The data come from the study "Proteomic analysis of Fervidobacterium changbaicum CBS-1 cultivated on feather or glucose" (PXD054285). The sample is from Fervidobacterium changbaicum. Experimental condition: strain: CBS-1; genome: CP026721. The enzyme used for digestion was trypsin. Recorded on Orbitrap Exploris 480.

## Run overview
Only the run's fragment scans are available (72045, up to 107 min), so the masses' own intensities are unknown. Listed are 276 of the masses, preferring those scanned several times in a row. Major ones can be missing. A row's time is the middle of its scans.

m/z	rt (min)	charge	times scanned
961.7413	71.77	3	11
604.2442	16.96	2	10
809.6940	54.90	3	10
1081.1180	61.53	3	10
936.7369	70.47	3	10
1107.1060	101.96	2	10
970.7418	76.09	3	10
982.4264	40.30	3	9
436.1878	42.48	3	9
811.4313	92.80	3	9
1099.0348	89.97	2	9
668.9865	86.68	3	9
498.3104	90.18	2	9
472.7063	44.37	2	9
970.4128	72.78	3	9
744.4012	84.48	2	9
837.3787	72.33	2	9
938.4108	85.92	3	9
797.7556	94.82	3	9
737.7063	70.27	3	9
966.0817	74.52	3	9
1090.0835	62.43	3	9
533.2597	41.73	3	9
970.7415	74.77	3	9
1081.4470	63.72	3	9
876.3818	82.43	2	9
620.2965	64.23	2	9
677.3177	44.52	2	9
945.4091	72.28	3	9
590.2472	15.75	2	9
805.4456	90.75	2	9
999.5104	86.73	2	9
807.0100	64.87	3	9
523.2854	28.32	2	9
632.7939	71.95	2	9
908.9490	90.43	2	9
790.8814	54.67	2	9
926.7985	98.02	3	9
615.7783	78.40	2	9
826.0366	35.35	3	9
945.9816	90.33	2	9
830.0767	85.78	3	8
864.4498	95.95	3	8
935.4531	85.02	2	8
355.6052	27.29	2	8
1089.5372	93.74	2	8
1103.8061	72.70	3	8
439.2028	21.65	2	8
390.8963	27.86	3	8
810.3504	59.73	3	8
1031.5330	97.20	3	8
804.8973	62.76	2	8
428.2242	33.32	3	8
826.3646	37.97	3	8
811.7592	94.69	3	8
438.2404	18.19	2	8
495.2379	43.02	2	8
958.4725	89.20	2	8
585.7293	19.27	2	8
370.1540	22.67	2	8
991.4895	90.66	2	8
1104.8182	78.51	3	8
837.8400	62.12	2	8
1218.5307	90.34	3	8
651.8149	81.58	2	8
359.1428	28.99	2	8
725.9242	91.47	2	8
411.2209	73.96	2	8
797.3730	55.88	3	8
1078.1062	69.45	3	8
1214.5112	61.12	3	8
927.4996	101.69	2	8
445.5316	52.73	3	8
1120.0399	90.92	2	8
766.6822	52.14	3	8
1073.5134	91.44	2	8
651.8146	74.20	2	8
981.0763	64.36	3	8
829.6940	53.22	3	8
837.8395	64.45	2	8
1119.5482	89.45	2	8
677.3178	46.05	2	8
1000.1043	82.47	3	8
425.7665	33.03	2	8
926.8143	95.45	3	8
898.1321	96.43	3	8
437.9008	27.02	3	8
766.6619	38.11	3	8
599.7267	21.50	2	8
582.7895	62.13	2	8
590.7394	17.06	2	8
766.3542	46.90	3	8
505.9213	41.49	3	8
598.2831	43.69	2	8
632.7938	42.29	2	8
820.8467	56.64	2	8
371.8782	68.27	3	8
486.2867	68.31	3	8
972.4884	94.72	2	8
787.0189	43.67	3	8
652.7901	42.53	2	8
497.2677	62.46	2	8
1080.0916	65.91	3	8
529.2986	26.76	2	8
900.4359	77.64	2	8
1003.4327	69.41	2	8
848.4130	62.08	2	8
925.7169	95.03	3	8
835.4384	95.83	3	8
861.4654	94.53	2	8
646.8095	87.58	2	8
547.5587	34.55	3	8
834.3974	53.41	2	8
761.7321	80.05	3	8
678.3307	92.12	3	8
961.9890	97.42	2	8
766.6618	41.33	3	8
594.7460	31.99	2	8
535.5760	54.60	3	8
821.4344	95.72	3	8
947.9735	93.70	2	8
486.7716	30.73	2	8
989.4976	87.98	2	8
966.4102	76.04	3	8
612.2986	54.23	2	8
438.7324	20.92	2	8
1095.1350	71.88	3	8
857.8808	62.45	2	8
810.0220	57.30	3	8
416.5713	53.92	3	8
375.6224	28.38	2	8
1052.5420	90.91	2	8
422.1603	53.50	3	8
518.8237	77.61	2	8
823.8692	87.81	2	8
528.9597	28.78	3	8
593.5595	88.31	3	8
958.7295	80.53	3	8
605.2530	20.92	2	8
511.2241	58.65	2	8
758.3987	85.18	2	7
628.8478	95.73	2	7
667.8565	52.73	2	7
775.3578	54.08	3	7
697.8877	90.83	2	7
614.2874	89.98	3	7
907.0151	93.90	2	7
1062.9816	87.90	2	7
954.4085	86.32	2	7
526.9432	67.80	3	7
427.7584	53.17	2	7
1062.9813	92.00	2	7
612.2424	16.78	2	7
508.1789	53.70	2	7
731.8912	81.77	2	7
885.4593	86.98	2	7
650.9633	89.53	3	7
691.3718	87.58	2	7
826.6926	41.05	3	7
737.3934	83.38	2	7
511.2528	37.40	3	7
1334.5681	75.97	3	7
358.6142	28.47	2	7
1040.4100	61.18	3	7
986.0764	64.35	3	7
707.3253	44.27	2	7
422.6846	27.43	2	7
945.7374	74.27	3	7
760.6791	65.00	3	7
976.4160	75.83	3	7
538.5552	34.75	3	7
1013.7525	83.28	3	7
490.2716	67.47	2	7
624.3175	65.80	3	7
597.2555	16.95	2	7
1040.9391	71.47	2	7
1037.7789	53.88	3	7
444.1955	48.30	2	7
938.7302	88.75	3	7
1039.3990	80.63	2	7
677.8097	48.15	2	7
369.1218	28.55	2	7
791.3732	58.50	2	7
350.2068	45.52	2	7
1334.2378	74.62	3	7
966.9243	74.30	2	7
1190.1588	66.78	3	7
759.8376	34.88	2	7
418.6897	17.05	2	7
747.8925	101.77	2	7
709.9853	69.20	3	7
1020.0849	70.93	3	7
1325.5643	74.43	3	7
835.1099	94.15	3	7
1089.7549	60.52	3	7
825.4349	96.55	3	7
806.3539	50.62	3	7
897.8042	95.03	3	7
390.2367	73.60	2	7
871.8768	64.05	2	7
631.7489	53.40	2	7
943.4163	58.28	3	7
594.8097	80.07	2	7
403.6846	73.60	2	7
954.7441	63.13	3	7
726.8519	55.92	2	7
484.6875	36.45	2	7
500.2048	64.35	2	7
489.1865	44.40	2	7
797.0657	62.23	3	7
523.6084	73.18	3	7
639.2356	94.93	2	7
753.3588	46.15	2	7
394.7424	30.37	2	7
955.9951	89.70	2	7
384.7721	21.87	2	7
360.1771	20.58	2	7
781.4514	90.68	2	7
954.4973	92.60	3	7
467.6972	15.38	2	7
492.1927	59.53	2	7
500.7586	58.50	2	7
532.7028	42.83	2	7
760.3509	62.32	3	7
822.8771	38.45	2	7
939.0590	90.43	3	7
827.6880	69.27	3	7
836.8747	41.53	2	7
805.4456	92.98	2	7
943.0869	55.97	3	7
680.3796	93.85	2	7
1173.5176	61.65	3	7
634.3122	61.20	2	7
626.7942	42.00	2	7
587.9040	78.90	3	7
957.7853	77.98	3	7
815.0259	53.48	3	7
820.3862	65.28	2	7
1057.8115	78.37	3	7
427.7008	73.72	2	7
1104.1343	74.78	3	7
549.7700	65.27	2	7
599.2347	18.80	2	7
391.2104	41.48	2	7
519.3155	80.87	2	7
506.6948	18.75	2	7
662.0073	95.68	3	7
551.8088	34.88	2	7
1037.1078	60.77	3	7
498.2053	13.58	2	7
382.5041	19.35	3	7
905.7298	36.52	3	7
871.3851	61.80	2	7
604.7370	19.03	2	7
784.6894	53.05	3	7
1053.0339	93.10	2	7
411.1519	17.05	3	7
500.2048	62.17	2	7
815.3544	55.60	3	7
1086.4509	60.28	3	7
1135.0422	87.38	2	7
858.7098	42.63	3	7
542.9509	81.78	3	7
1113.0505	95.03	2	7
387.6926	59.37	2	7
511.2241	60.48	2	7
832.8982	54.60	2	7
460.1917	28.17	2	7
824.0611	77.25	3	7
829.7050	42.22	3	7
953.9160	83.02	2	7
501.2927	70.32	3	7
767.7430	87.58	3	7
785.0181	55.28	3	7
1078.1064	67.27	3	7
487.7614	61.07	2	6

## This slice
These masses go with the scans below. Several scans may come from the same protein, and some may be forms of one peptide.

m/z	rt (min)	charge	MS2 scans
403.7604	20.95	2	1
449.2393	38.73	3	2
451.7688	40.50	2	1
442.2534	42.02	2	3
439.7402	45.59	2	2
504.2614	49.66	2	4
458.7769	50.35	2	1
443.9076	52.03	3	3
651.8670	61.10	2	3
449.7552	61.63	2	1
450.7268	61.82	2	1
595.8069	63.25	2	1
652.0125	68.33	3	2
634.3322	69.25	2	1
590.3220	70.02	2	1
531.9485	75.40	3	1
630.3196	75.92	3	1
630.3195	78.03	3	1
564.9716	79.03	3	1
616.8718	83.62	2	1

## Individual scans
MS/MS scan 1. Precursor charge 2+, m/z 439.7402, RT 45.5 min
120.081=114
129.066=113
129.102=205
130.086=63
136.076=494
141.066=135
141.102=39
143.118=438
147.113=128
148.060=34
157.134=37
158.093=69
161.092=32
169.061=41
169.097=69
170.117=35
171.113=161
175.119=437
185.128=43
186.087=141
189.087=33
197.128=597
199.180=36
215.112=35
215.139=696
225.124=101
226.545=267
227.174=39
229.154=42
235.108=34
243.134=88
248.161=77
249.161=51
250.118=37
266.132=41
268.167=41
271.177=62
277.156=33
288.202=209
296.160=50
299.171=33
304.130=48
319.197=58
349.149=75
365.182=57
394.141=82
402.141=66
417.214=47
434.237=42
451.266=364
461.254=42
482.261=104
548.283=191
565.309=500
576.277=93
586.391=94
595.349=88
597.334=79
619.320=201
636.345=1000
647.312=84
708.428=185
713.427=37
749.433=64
Proposed peptide: ELANYLR
Probability: 0.99
Protein: NADH-quinone oxidoreductase subunit NuoF (CBS1_03025, A0ABX5QR58)
Identified fragments:
y5 636.345
a2 215.139
y4 565.309
immonium Y 136.076
y1 175.119
y3 451.266
y2 288.202
y5-NH3 619.320
y4-NH3 548.283
int(AN) 186.087
b2-H2O 225.124
b2 243.134
int(ANY) 349.149
y1-NH3 158.093
y6 749.433
y2-NH3 271.177
int(YL-CO) 249.161
b3-H2O 296.160
int(LA) 185.128
y3-NH3 434.237
int(LA-CO) 157.134
int(LAN) 299.171
int(YL) 277.156
Looks chimeric with: AVLLYATK/2 at m/z 439.77, with y1 147.113, b2 171.113, y2 248.161, y3 319.197, y4 482.261, y5 595.349, y6 708.428

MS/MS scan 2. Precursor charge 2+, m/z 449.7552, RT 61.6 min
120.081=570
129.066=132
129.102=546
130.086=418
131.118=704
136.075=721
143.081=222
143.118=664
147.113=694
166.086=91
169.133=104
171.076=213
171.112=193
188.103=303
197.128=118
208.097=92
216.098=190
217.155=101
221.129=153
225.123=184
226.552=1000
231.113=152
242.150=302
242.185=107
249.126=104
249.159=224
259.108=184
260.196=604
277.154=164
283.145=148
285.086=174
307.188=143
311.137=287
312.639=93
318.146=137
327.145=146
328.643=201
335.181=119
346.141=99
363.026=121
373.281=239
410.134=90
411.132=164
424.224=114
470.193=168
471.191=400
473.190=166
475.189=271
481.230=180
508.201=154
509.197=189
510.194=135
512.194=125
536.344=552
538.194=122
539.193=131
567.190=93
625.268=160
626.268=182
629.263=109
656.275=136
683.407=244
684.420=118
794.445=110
Proposed peptide: NTFYILK
Probability: 0.98
Protein: PDZ domain-containing protein (CBS1_00855, A0ABX5QPN5)
Identified fragments:
immonium Y 136.075
y1 147.113
y2 260.196
immonium F 120.081
y4 536.344
y1-H2O 129.102
y1-NH3 130.086
a2 188.103
y5 683.407
y3 373.281
b2 216.098
int(FYI) 424.224
y2-H2O 242.185
b3-NH3 346.141

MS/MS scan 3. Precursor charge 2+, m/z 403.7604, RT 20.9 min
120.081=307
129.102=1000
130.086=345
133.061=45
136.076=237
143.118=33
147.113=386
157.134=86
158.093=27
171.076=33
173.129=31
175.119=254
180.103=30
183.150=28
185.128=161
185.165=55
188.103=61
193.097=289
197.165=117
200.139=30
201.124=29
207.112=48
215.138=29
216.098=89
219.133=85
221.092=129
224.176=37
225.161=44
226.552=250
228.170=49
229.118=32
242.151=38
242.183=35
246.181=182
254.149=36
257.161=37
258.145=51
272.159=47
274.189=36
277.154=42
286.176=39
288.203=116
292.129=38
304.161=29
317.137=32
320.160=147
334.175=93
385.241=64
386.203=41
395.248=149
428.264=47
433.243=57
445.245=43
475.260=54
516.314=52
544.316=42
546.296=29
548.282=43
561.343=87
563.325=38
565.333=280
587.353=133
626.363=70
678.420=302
Proposed peptide: KLYGVVK
Probability: 0.95
Protein: PDZ domain-containing protein (CBS1_00855, A0ABX5QPN5)
Identified fragments:
y1-H2O 129.102
y1 147.113
y1-NH3 130.086
y6 678.420
y5 565.333
immonium Y 136.076
y2 246.181
prec-NH3 2+ 395.248
int(YGV) 320.160
int(LYG) 334.175
b5 561.343
y4-NH3 385.241
int(LYGV) 433.243
y2-H2O 228.170
b2-NH3 225.161
b4-NH3 445.245
b5-NH3 544.316
b2-H2O 224.176
b2 242.183

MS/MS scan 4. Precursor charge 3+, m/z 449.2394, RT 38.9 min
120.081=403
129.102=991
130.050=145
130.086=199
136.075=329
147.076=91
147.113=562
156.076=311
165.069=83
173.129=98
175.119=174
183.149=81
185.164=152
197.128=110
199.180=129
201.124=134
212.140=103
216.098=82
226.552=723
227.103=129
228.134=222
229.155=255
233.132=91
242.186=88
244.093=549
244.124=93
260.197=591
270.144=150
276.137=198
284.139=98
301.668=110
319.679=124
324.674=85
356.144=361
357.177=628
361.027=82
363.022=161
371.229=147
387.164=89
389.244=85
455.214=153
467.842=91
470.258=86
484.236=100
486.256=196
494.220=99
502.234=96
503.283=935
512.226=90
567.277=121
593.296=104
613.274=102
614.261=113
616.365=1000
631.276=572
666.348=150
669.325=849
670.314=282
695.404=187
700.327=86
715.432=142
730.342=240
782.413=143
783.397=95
Proposed peptide: M(ox)KPEEVINEIK
Probability: 0.99
Protein: NADH-quinone oxidoreductase subunit NuoF (CBS1_03025, A0ABX5QR58)
Identified fragments:
y5 616.365
y1-H2O 129.102
y4 503.283
int(INE) 357.177
y2 260.197
b5 631.276
y1 147.113
int(PEE) 356.144
b6 730.342
y1-NH3 130.086
b2 276.137
y4-NH3 486.256
int(PEEV) 455.214
b6-CH4SO 666.348
y3-H2O 371.229
y6 715.432
b5-CH4SO 567.277
b2-CH4SO 212.140
int(KPEE) 484.236
b4 502.234
y2-H2O 242.186
int(INEI) 470.258

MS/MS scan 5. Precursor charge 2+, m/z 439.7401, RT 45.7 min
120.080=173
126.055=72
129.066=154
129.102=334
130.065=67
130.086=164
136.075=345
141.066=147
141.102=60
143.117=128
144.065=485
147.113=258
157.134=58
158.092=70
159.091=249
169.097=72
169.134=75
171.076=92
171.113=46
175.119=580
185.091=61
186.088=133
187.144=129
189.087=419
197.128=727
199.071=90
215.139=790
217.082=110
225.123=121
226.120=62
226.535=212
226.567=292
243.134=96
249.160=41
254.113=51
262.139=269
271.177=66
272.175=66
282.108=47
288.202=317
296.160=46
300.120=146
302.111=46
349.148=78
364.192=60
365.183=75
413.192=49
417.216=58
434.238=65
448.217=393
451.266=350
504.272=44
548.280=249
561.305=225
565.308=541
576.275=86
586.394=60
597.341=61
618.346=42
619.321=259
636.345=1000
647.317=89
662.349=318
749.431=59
Same precursor as scan 1 and at about the same time. The peaks in common include scan 1's b2, y1, y2, y3, y4, y5 and y6.
Proposed peptide: ELANYLR
Probability: 0.99
Protein: NADH-quinone oxidoreductase subunit NuoF (CBS1_03025, A0ABX5QR58)
Identified fragments:
y5 636.345
a2 215.139
y1 175.119
y4 565.308
y3 451.266
immonium Y 136.075
y2 288.202
y5-NH3 619.321
y4-NH3 548.280
int(AN) 186.088
b2-H2O 225.123
b2 243.134
int(ANY) 349.148
y1-NH3 158.092
y2-NH3 271.177
y3-NH3 434.238
y6 749.431
b3-H2O 296.160

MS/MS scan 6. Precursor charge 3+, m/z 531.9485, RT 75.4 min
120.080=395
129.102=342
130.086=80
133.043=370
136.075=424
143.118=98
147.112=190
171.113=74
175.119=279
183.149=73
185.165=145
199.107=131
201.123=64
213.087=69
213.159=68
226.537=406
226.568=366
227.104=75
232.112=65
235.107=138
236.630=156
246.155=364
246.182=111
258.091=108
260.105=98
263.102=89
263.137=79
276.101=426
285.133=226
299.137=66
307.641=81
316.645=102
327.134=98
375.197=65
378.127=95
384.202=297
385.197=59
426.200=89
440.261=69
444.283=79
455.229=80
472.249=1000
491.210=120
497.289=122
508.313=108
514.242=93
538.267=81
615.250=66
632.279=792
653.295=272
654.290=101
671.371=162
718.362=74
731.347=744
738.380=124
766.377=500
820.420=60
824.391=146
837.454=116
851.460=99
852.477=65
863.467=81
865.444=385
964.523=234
Proposed peptide: FHVLPDDVYYVVK
Probability: 0.98
Protein: NADH-quinone oxidoreductase subunit NuoF (CBS1_03025, A0ABX5QR58)
Identified fragments:
immonium Y 136.075
immonium F 120.080
y1-H2O 129.102
b3 384.202
b2 285.133
y1 147.112
y5 671.371
b7 824.391
b4 497.289
y2 246.182
y4 508.313
y1-NH3 130.086

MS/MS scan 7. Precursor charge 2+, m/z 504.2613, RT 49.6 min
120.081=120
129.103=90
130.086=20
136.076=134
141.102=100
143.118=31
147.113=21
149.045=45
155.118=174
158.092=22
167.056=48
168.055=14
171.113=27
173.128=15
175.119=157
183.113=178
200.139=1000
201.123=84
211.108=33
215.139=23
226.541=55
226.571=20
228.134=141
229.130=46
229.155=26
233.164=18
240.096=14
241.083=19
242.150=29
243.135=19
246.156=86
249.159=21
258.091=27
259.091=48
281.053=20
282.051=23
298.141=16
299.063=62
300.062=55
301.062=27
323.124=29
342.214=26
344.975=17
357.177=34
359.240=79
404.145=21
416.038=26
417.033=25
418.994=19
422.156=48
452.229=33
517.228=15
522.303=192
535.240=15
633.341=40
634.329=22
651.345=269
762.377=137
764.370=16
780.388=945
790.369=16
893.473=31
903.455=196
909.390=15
Proposed peptide: NIEEYIAR
Probability: 0.99
Protein: NADH-quinone oxidoreductase subunit NuoF (CBS1_03025, A0ABX5QR58)
Identified fragments:
a2 200.139
y6 780.388
y5 651.345
y4 522.303
y1 175.119
b2 228.134
immonium Y 136.076
y2 246.156
y3 359.240
int(EE) 259.091
int(EEY) 422.156
y2-NH3 229.130
y5-H2O 633.341
b3 357.177
b2-NH3 211.108
y7 893.473
y3-NH3 342.214
int(IE-CO) 215.139
y1-NH3 158.092
int(EEY-H2O) 404.145
int(IE) 243.135
int(EE-H2O) 241.083
int(IEEY) 535.240

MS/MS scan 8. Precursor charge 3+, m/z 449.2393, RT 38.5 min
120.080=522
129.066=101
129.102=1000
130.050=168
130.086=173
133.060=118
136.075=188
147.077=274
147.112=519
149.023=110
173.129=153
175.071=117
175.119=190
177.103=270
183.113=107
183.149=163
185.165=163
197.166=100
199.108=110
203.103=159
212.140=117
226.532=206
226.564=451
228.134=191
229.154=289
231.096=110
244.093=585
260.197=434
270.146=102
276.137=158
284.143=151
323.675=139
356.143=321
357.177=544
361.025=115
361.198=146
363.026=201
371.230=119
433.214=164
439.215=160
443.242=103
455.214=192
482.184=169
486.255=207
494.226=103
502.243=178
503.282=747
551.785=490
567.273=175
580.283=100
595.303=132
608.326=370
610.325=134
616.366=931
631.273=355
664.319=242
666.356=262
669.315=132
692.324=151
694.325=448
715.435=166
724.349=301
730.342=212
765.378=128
The same precursor as scan 4 and at about the same time. The peaks in common include scan 4's b2, b5, b6, y1, y2, y4, y5 and y6.
Proposed peptide: M(ox)KPEEVINEIK
Probability: 0.99
Protein: NADH-quinone oxidoreductase subunit NuoF (CBS1_03025, A0ABX5QR58)
Identified fragments:
y1-H2O 129.102
y5 616.366
y4 503.282
int(INE) 357.177
y1 147.112
y2 260.197
b5 631.273
int(PEE) 356.143
b6 730.342
y4-NH3 486.255
int(PEEV) 455.214
b5-CH4SO 567.273
y1-NH3 130.086
y6 715.435
b2 276.137
y3-H2O 371.230
b2-CH4SO 212.140

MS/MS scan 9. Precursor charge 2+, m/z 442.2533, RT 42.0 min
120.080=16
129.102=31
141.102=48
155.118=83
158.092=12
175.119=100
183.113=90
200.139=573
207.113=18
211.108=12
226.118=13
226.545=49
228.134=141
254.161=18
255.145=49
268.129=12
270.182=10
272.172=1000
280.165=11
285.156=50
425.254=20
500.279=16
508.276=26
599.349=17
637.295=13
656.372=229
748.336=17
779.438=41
Proposed peptide: NIGVIDPR
Probability: 0.99
Protein: NADH-quinone oxidoreductase subunit NuoF (CBS1_03025, A0ABX5QR58)
Identified fragments:
y2 272.172
a2 200.139
y6 656.372
b2 228.134
y1 175.119
b3 285.156
y2-NH3 255.145
y2-H2O 254.161
y5 599.349
y4 500.279
b2-NH3 211.108
b3-NH3 268.129
y1-NH3 158.092
int(IGV) 270.182

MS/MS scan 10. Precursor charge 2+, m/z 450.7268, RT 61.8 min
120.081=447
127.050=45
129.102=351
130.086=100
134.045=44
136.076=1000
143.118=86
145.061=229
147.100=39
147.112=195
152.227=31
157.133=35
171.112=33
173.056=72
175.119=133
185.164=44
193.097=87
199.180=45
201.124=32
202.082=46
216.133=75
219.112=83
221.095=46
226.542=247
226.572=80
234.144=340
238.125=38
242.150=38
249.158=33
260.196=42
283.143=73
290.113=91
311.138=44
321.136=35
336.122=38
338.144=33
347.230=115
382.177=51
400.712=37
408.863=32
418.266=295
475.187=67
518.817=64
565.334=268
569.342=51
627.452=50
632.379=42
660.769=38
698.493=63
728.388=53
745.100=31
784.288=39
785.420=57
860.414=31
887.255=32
Proposed peptide: DGYFALSK
Probability: 0.99
Protein: NADH-quinone oxidoreductase subunit NuoF (CBS1_03025, A0ABX5QR58)
Identified fragments:
immonium Y 136.076
immonium F 120.081
y1-H2O 129.102
y2 234.144
y4 418.266
y5 565.334
a2 145.061
y1 147.112
y3 347.230
y1-NH3 130.086
int(FA) 219.112
y2-H2O 216.133
int(YF-CO) 283.143
b2 173.056
y7 785.420
int(YFA) 382.177
int(YF) 311.138
b3 336.122
y4-NH3 2+ 201.124

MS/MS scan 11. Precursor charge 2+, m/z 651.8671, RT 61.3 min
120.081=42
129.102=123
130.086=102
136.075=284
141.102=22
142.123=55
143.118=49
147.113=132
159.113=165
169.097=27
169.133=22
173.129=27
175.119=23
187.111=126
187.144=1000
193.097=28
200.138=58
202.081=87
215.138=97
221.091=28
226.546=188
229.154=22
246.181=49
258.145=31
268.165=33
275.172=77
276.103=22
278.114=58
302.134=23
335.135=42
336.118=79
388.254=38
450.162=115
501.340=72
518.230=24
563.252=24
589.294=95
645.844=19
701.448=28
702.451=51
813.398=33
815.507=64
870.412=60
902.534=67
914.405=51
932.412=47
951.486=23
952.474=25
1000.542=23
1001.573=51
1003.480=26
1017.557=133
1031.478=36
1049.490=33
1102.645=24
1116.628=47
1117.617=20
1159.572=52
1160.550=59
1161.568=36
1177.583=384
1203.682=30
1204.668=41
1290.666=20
Proposed peptide: VSVDSNSILLGAK
Probability: 0.99
Protein: NADH-quinone oxidoreductase subunit NuoF (CBS1_03025, A0ABX5QR58)
Identified fragments:
a2 159.113
y10 1017.557
y1 147.113
b2 187.111
y1-H2O 129.102
y1-NH3 130.086
y3 275.172
y5 501.340
y9 902.534
y8 815.507
y2-H2O 200.138
y11 1116.628
y4 388.254
b3-H2O 268.165
y3-NH3 258.145
y7 701.448
b2-H2O 169.097
y10-NH3 1000.542
int(SVD) 302.134

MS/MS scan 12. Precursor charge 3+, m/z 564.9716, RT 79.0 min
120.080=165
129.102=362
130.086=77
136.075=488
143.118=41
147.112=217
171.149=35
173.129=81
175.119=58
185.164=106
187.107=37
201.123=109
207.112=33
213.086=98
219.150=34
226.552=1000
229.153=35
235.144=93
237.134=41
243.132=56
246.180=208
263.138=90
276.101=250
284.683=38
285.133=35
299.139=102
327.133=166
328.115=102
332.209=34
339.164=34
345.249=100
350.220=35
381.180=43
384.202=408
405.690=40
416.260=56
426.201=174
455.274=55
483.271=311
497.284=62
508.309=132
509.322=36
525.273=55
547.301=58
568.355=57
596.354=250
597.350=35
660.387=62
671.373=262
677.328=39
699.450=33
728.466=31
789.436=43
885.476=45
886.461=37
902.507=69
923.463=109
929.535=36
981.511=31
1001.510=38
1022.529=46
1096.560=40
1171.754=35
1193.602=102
Relative to scan 6, the neutral mass is about 99.07 Da heavier. The peaks in common include scan 6's y1, y2, y4 and y5. Shifted by that mass: scan 6's b2 to 384.202 (b3 here), b3 to 483.271 (b4 here), b4 to 596.354 (b5 here), b7 to 923.463 (b8 here).
Proposed peptide: VFHVLPDDVYYVVK
Probability: 0.99
Protein: NADH-quinone oxidoreductase subunit NuoF (CBS1_03025, A0ABX5QR58)
Identified fragments:
immonium Y 136.075
b3 384.202
y1-H2O 129.102
b4 483.271
y5 671.373
b5 596.354
y1 147.112
y2 246.180
int(VYY) 426.201
int(YY) 327.133
immonium F 120.080
y4 508.309
b8 923.463
int(YY-CO) 299.139
int(PDD) 328.115
y10-NH3 1193.602
y3 345.249
int(PD) 213.086
int(VY-CO) 235.144
int(VY) 263.138
y3 2+ 173.129
y1-NH3 130.086
int(FHVL) 497.284
a5 568.355
a4 455.274
int(VYYV) 525.273
b9 1022.529
y7 885.476
int(HV) 237.134
int(FH) 285.133
int(HVL) 350.220
y2-NH3 229.153
a2 219.150

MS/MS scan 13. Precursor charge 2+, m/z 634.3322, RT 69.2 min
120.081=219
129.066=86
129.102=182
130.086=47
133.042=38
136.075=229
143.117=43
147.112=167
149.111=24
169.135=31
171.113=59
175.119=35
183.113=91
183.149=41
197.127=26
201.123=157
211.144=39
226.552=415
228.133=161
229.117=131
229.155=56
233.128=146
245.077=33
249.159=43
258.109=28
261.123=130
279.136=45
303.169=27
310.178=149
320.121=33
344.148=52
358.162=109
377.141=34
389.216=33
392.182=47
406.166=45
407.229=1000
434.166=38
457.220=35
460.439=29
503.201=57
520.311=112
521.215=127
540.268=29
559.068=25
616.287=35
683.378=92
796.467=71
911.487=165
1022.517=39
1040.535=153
Proposed peptide: GAVEDLYIPYK
Probability: 0.99
Protein: PDZ domain-containing protein (CBS1_00855, A0ABX5QPN5)
Identified fragments:
y3 407.229
immonium Y 136.075
y1-H2O 129.102
y1 147.112
y7 911.487
b3 228.133
int(VE-CO) 201.123
y8 1040.535
y2 310.178
int(PY-CO) 233.128
int(VE) 229.117
int(PY) 261.123
y4 520.311
int(EDL) 358.162
y5 683.378
b2 129.066
y6 796.467
int(AV) 171.113
int(VED) 344.148
y1-NH3 130.086
int(DLY) 392.182
int(AV-CO) 143.117
int(IP-CO) 183.149
int(IP) 211.144
y8-H2O 1022.517
int(ED) 245.077
y3-H2O 389.216

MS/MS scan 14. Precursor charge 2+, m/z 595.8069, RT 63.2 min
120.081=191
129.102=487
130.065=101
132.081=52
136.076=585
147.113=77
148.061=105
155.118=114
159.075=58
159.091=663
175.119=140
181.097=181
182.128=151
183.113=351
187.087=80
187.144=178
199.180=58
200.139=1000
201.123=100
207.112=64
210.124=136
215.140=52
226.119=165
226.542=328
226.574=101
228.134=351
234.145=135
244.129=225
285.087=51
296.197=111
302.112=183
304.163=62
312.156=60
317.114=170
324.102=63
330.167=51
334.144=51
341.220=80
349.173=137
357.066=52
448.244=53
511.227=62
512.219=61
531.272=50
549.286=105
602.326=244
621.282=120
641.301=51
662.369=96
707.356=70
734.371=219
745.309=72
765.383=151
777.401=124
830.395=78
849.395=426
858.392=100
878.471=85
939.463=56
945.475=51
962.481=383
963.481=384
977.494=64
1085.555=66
Proposed peptide: QVWDLTVDKS
Probability: 0.99
Protein: NADH-quinone oxidoreductase subunit NuoF (CBS1_03025, A0ABX5QR58)
Identified fragments:
a2 200.139
immonium W 159.091
y8 963.481
b2 228.134
y3 349.173
b2-H2O 210.124
y2 234.145
y7 777.401
y5 549.286
y6 662.369
b9 1085.555
b4-H2O 511.227
b4-NH3 512.219
int(DLT-H2O) 312.156
b8-H2O 939.463
y4 448.244
y8-H2O 945.475
int(DLT) 330.167
y5-H2O 531.272

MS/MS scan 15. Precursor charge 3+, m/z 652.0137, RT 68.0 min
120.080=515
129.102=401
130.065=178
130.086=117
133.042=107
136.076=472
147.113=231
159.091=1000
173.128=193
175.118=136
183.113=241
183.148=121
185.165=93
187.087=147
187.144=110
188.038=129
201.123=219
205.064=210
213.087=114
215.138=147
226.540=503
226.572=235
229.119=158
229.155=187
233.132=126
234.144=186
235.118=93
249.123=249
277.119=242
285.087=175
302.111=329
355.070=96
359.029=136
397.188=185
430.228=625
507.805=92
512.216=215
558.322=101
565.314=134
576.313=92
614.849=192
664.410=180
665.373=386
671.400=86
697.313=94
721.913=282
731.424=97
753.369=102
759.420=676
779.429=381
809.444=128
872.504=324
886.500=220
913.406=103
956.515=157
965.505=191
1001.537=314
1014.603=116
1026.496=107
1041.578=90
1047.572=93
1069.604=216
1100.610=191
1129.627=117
Proposed peptide: (pyro)-QVWDLTVDKSQLKPGEK
Probability: 0.99
Protein: NADH-quinone oxidoreductase subunit NuoF (CBS1_03025, A0ABX5QR58)
Identified fragments:
immonium W 159.091
y4 430.228
y1-H2O 129.102
y12 2+ 665.373
y14 2+ 779.429
y13 2+ 721.913
a2 183.113
y1 147.113
y8 886.500
b4 512.216
y11 2+ 614.849
b3 397.188
y10 2+ 565.314
y10 1129.627
y1-NH3 130.086
y9 1014.603
y5 558.322
y9 2+ 507.805
y6 671.400

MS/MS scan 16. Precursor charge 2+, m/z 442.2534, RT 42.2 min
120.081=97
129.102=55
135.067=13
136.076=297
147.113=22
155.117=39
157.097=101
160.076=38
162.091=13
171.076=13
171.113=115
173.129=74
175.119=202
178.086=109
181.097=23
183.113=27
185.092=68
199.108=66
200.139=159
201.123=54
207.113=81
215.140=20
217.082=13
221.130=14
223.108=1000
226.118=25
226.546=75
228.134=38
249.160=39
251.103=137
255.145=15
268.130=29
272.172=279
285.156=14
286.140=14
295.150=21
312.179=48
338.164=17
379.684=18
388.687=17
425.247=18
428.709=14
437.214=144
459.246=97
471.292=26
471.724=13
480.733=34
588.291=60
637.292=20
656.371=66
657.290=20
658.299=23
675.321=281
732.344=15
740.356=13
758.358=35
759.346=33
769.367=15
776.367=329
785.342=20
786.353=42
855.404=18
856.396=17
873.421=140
Same precursor as scan 9 and at about the same time. The peaks in common include that scan's b2, b3, y1, y2 and y6.
Proposed peptide: NIGVIDPR
Probability: 0.85
Protein: NADH-quinone oxidoreductase subunit NuoF (CBS1_03025, A0ABX5QR58)
Identified fragments:
y2 272.172
y1 175.119
a2 200.139
y6 656.371
b2 228.134
b3-NH3 268.130
y2-NH3 255.145
b3 285.156

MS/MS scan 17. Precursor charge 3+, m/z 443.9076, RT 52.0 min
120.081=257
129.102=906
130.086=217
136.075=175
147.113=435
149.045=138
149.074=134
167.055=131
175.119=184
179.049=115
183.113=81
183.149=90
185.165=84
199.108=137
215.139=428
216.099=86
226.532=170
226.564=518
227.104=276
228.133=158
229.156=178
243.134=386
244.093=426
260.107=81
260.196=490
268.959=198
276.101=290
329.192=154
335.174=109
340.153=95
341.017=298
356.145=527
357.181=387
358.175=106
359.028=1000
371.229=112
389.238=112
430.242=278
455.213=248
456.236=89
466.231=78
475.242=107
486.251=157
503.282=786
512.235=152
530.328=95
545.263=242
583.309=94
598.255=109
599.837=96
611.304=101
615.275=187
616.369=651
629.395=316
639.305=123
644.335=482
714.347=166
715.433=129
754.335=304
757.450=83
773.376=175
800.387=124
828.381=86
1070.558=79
Against scan 8, this peptide measures about 16.00 Da lighter. The peaks in common include scan 8's y1, y2, y4, y5 and y6. Moved by the same mass: scan 8's b5 to 615.275, b6 to 714.347.
Proposed peptide: MKPEEVINEIK
Probability: 0.99
Protein: NADH-quinone oxidoreductase subunit NuoF (CBS1_03025, A0ABX5QR58)
Identified fragments:
y1-H2O 129.102
y4 503.282
y5 616.369
int(PEE) 356.145
y2 260.196
y1 147.113
int(PEEV) 455.213
y1-NH3 130.086
b5 615.275
b6 714.347
y4-NH3 486.251
y6 715.433
y3 389.238
y3-H2O 371.229
b5-NH3 598.255
y10 2+ 599.837

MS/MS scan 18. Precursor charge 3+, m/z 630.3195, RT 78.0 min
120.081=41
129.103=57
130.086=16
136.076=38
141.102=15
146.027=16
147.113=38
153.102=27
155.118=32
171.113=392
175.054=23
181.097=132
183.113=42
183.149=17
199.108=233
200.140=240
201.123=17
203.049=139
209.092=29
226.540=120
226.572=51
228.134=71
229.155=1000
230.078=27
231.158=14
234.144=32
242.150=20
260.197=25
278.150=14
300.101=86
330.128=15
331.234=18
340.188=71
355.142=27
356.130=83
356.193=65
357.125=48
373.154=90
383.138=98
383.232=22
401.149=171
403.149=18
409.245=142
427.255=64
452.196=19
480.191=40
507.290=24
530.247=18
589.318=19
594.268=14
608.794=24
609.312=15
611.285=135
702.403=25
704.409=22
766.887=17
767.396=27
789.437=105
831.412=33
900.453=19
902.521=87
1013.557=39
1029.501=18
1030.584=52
Proposed peptide: NIEEYIARDGYFALSK
Probability: 0.90
Protein: NADH-quinone oxidoreductase subunit NuoF (CBS1_03025, A0ABX5QR58)
Identified fragments:
a2 200.140
b2 228.134
y6-NH3 2+ 356.193
y1-H2O 129.103
immonium F 120.081
y1 147.113
immonium Y 136.076
y14 2+ 831.412
y2 234.144
y13 2+ isotope 767.396
y8 900.453
y4-NH3 2+ 201.123
y13 2+ 766.887
y1-NH3 130.086

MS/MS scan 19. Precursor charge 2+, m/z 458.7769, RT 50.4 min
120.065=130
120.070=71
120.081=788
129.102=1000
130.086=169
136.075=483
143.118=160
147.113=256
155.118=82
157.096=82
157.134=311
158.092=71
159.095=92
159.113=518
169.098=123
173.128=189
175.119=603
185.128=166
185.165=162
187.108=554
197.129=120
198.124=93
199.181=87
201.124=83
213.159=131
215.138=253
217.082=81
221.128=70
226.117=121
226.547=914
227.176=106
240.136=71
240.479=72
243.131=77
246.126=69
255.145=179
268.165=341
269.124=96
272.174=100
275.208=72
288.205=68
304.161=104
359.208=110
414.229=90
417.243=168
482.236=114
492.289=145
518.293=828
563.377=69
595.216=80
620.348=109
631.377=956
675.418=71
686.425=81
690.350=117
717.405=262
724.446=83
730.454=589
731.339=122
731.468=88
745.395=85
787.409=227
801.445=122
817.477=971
Proposed peptide: VSVLTIER
Probability: 0.99
Protein: PDZ domain-containing protein (CBS1_00855, A0ABX5QPN5)
Identified fragments:
y7 817.477
y5 631.377
y4 518.293
y1 175.119
b2 187.108
a2 159.113
b3-H2O 268.165
y3 417.243
b2-H2O 169.098
y2 304.161
y1-NH3 158.092

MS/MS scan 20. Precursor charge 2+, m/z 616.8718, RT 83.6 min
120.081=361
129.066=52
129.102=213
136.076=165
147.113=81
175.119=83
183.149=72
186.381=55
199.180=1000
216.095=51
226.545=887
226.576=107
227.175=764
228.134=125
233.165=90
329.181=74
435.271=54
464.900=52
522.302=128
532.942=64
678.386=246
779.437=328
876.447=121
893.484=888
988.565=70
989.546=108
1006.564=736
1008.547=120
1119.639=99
Proposed peptide: ILINTGVSLFR
Probability: 0.99
Protein: Radical SAM protein (CBS1_02430, A0ABX5QQI7)
Identified fragments:
a2 199.180
y8 893.484
b2 227.175
y9 1006.564
immonium F 120.081
y7 779.437
y6 678.386
y4 522.302
int(IN) 228.134
y8-NH3 876.447
y9-NH3 989.546
y10 1119.639
y1 175.119
int(INT) 329.181
y9-H2O 988.565
y3 435.271

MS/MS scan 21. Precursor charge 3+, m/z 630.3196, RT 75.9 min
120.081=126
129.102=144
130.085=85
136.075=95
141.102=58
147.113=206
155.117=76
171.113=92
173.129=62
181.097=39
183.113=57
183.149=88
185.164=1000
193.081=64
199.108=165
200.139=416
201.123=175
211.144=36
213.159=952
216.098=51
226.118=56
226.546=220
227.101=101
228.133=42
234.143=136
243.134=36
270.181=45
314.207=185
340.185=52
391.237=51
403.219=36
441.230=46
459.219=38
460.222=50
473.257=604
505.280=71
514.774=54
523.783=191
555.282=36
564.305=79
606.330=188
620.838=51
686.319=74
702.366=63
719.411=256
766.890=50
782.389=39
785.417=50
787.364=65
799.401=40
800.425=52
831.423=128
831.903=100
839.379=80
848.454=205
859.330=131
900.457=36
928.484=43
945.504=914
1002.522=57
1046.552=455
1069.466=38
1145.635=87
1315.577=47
Same precursor as scan 18, but 2 min earlier. The peaks in common include scan 18's b2, y1, y2, y8, y13 2+ and y14 2+.
Proposed peptide: NIEEYIARDGYFALSK
Probability: 0.99
Protein: NADH-quinone oxidoreductase subunit NuoF (CBS1_03025, A0ABX5QR58)
Identified fragments:
a2 200.139
y1 147.113
y4-NH3 2+ 201.123
y1-H2O 129.102
y2 234.143
y14 2+ 831.423
immonium F 120.081
immonium Y 136.075
y1-NH3 130.085
y10 2+ 564.305
y12 2+ 702.366
y11 2+ 620.838
y7 785.417
y13 2+ 766.890
b2 228.133
y10-H2O 2+ 555.282
y8 900.457

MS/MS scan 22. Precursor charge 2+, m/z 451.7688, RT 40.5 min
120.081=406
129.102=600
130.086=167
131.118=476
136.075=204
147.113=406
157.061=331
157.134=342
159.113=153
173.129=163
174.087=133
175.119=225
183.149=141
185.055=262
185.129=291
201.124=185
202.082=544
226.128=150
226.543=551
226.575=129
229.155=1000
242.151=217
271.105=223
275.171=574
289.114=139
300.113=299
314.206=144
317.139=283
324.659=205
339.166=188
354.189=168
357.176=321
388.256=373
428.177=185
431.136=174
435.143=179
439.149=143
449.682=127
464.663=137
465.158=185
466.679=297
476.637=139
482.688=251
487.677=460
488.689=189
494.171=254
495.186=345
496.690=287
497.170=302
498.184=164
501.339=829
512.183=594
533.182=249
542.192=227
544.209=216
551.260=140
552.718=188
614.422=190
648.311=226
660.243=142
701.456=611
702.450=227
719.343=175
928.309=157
Relative to scan 11, the neutral mass is about 400.20 Da lighter. The peaks in common include scan 11's y1, y3, y4, y5 and y7.
Proposed peptide: SNSILLGAK
Probability: 0.99
Protein: NADH-quinone oxidoreductase subunit NuoF (CBS1_03025, A0ABX5QR58)
Identified fragments:
y5 501.339
y7 701.456
y1-H2O 129.102
y3 275.171
b2 202.082
y1 147.113
y4 388.256
b2-NH3 185.055
b3-H2O 271.105
int(LGA) 242.151
y6 614.422
y2-NH3 201.124
y1-NH3 130.086
int(SIL) 314.206
b3 289.114
a2 174.087

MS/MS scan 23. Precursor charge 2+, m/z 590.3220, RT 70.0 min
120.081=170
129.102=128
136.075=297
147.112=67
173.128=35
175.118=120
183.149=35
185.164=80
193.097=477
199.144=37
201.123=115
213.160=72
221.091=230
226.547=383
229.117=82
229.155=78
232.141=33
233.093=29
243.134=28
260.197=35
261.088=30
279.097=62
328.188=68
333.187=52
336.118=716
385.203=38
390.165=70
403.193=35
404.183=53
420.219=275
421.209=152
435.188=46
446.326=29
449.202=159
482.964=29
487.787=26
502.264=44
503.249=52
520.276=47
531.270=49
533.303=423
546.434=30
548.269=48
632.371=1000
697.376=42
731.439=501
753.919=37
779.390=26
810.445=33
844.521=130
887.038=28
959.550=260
Proposed peptide: GYDLVVLSTGR
Probability: 0.99
Protein: PDZ domain-containing protein (CBS1_00855, A0ABX5QPN5)
Identified fragments:
y6 632.371
b3 336.118
y7 731.439
a2 193.097
y5 533.303
immonium Y 136.075
y4 420.219
y9 959.550
b2 221.091
b4 449.202
a4 421.209
y8 844.521
y1 175.118
int(LS) 201.123
int(DL) 229.117
int(LV-CO) 185.164
int(LV) 213.160
int(DLV) 328.188
int(YD) 279.097
y3 333.187
b5 548.269
a5 520.276
int(VV) 199.144
int(LS-CO) 173.128
y4-NH3 403.193
y2 232.141

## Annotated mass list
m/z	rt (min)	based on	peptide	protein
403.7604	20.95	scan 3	KLYGVVK	PDZ domain-containing protein (A0ABX5QPN5)
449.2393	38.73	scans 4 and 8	M(ox)KPEEVINEIK	NADH-quinone oxidoreductase subunit NuoF (A0ABX5QR58)
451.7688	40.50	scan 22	SNSILLGAK	NADH-quinone oxidoreductase subunit NuoF (A0ABX5QR58)
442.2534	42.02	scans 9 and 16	NIGVIDPR	NADH-quinone oxidoreductase subunit NuoF (A0ABX5QR58)
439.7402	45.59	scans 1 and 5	ELANYLR	NADH-quinone oxidoreductase subunit NuoF (A0ABX5QR58)
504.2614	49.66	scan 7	NIEEYIAR	NADH-quinone oxidoreductase subunit NuoF (A0ABX5QR58)
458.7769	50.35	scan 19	VSVLTIER	PDZ domain-containing protein (A0ABX5QPN5)
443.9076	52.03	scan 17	MKPEEVINEIK	NADH-quinone oxidoreductase subunit NuoF (A0ABX5QR58)
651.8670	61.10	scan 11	VSVDSNSILLGAK	NADH-quinone oxidoreductase subunit NuoF (A0ABX5QR58)
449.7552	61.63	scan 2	NTFYILK	PDZ domain-containing protein (A0ABX5QPN5)
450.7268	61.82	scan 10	DGYFALSK	NADH-quinone oxidoreductase subunit NuoF (A0ABX5QR58)
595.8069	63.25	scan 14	QVWDLTVDKS	NADH-quinone oxidoreductase subunit NuoF (A0ABX5QR58)
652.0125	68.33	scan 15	(pyro)-QVWDLTVDKSQLKPGEK	NADH-quinone oxidoreductase subunit NuoF (A0ABX5QR58)
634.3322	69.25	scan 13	GAVEDLYIPYK	PDZ domain-containing protein (A0ABX5QPN5)
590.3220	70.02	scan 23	GYDLVVLSTGR	PDZ domain-containing protein (A0ABX5QPN5)
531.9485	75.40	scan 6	FHVLPDDVYYVVK	NADH-quinone oxidoreductase subunit NuoF (A0ABX5QR58)
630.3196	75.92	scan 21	NIEEYIARDGYFALSK	NADH-quinone oxidoreductase subunit NuoF (A0ABX5QR58)
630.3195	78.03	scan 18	NIEEYIARDGYFALSK	NADH-quinone oxidoreductase subunit NuoF (A0ABX5QR58)
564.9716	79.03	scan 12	VFHVLPDDVYYVVK	NADH-quinone oxidoreductase subunit NuoF (A0ABX5QR58)
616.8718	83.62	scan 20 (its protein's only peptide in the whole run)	ILINTGVSLFR	Radical SAM protein (A0ABX5QQI7) (rests on one peptide)

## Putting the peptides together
- Scans 1, 4, 5, 6, 7, 8, 9, 10, 11, 12, 14, 15, 16, 17, 18, 21 and 22: 12 peptides of NADH-quinone oxidoreductase subunit NuoF (CBS1_03025, A0ABX5QR58). These scans cover residues 8-27, 54-67, 85-101, 113-136 and 140-150 of its 537 residues.
- Scans 2, 3, 13, 19 and 23: 5 peptides of PDZ domain-containing protein (CBS1_00855, A0ABX5QPN5). These scans cover residues 177-194, 198-215 and 629-636 of its 652 residues.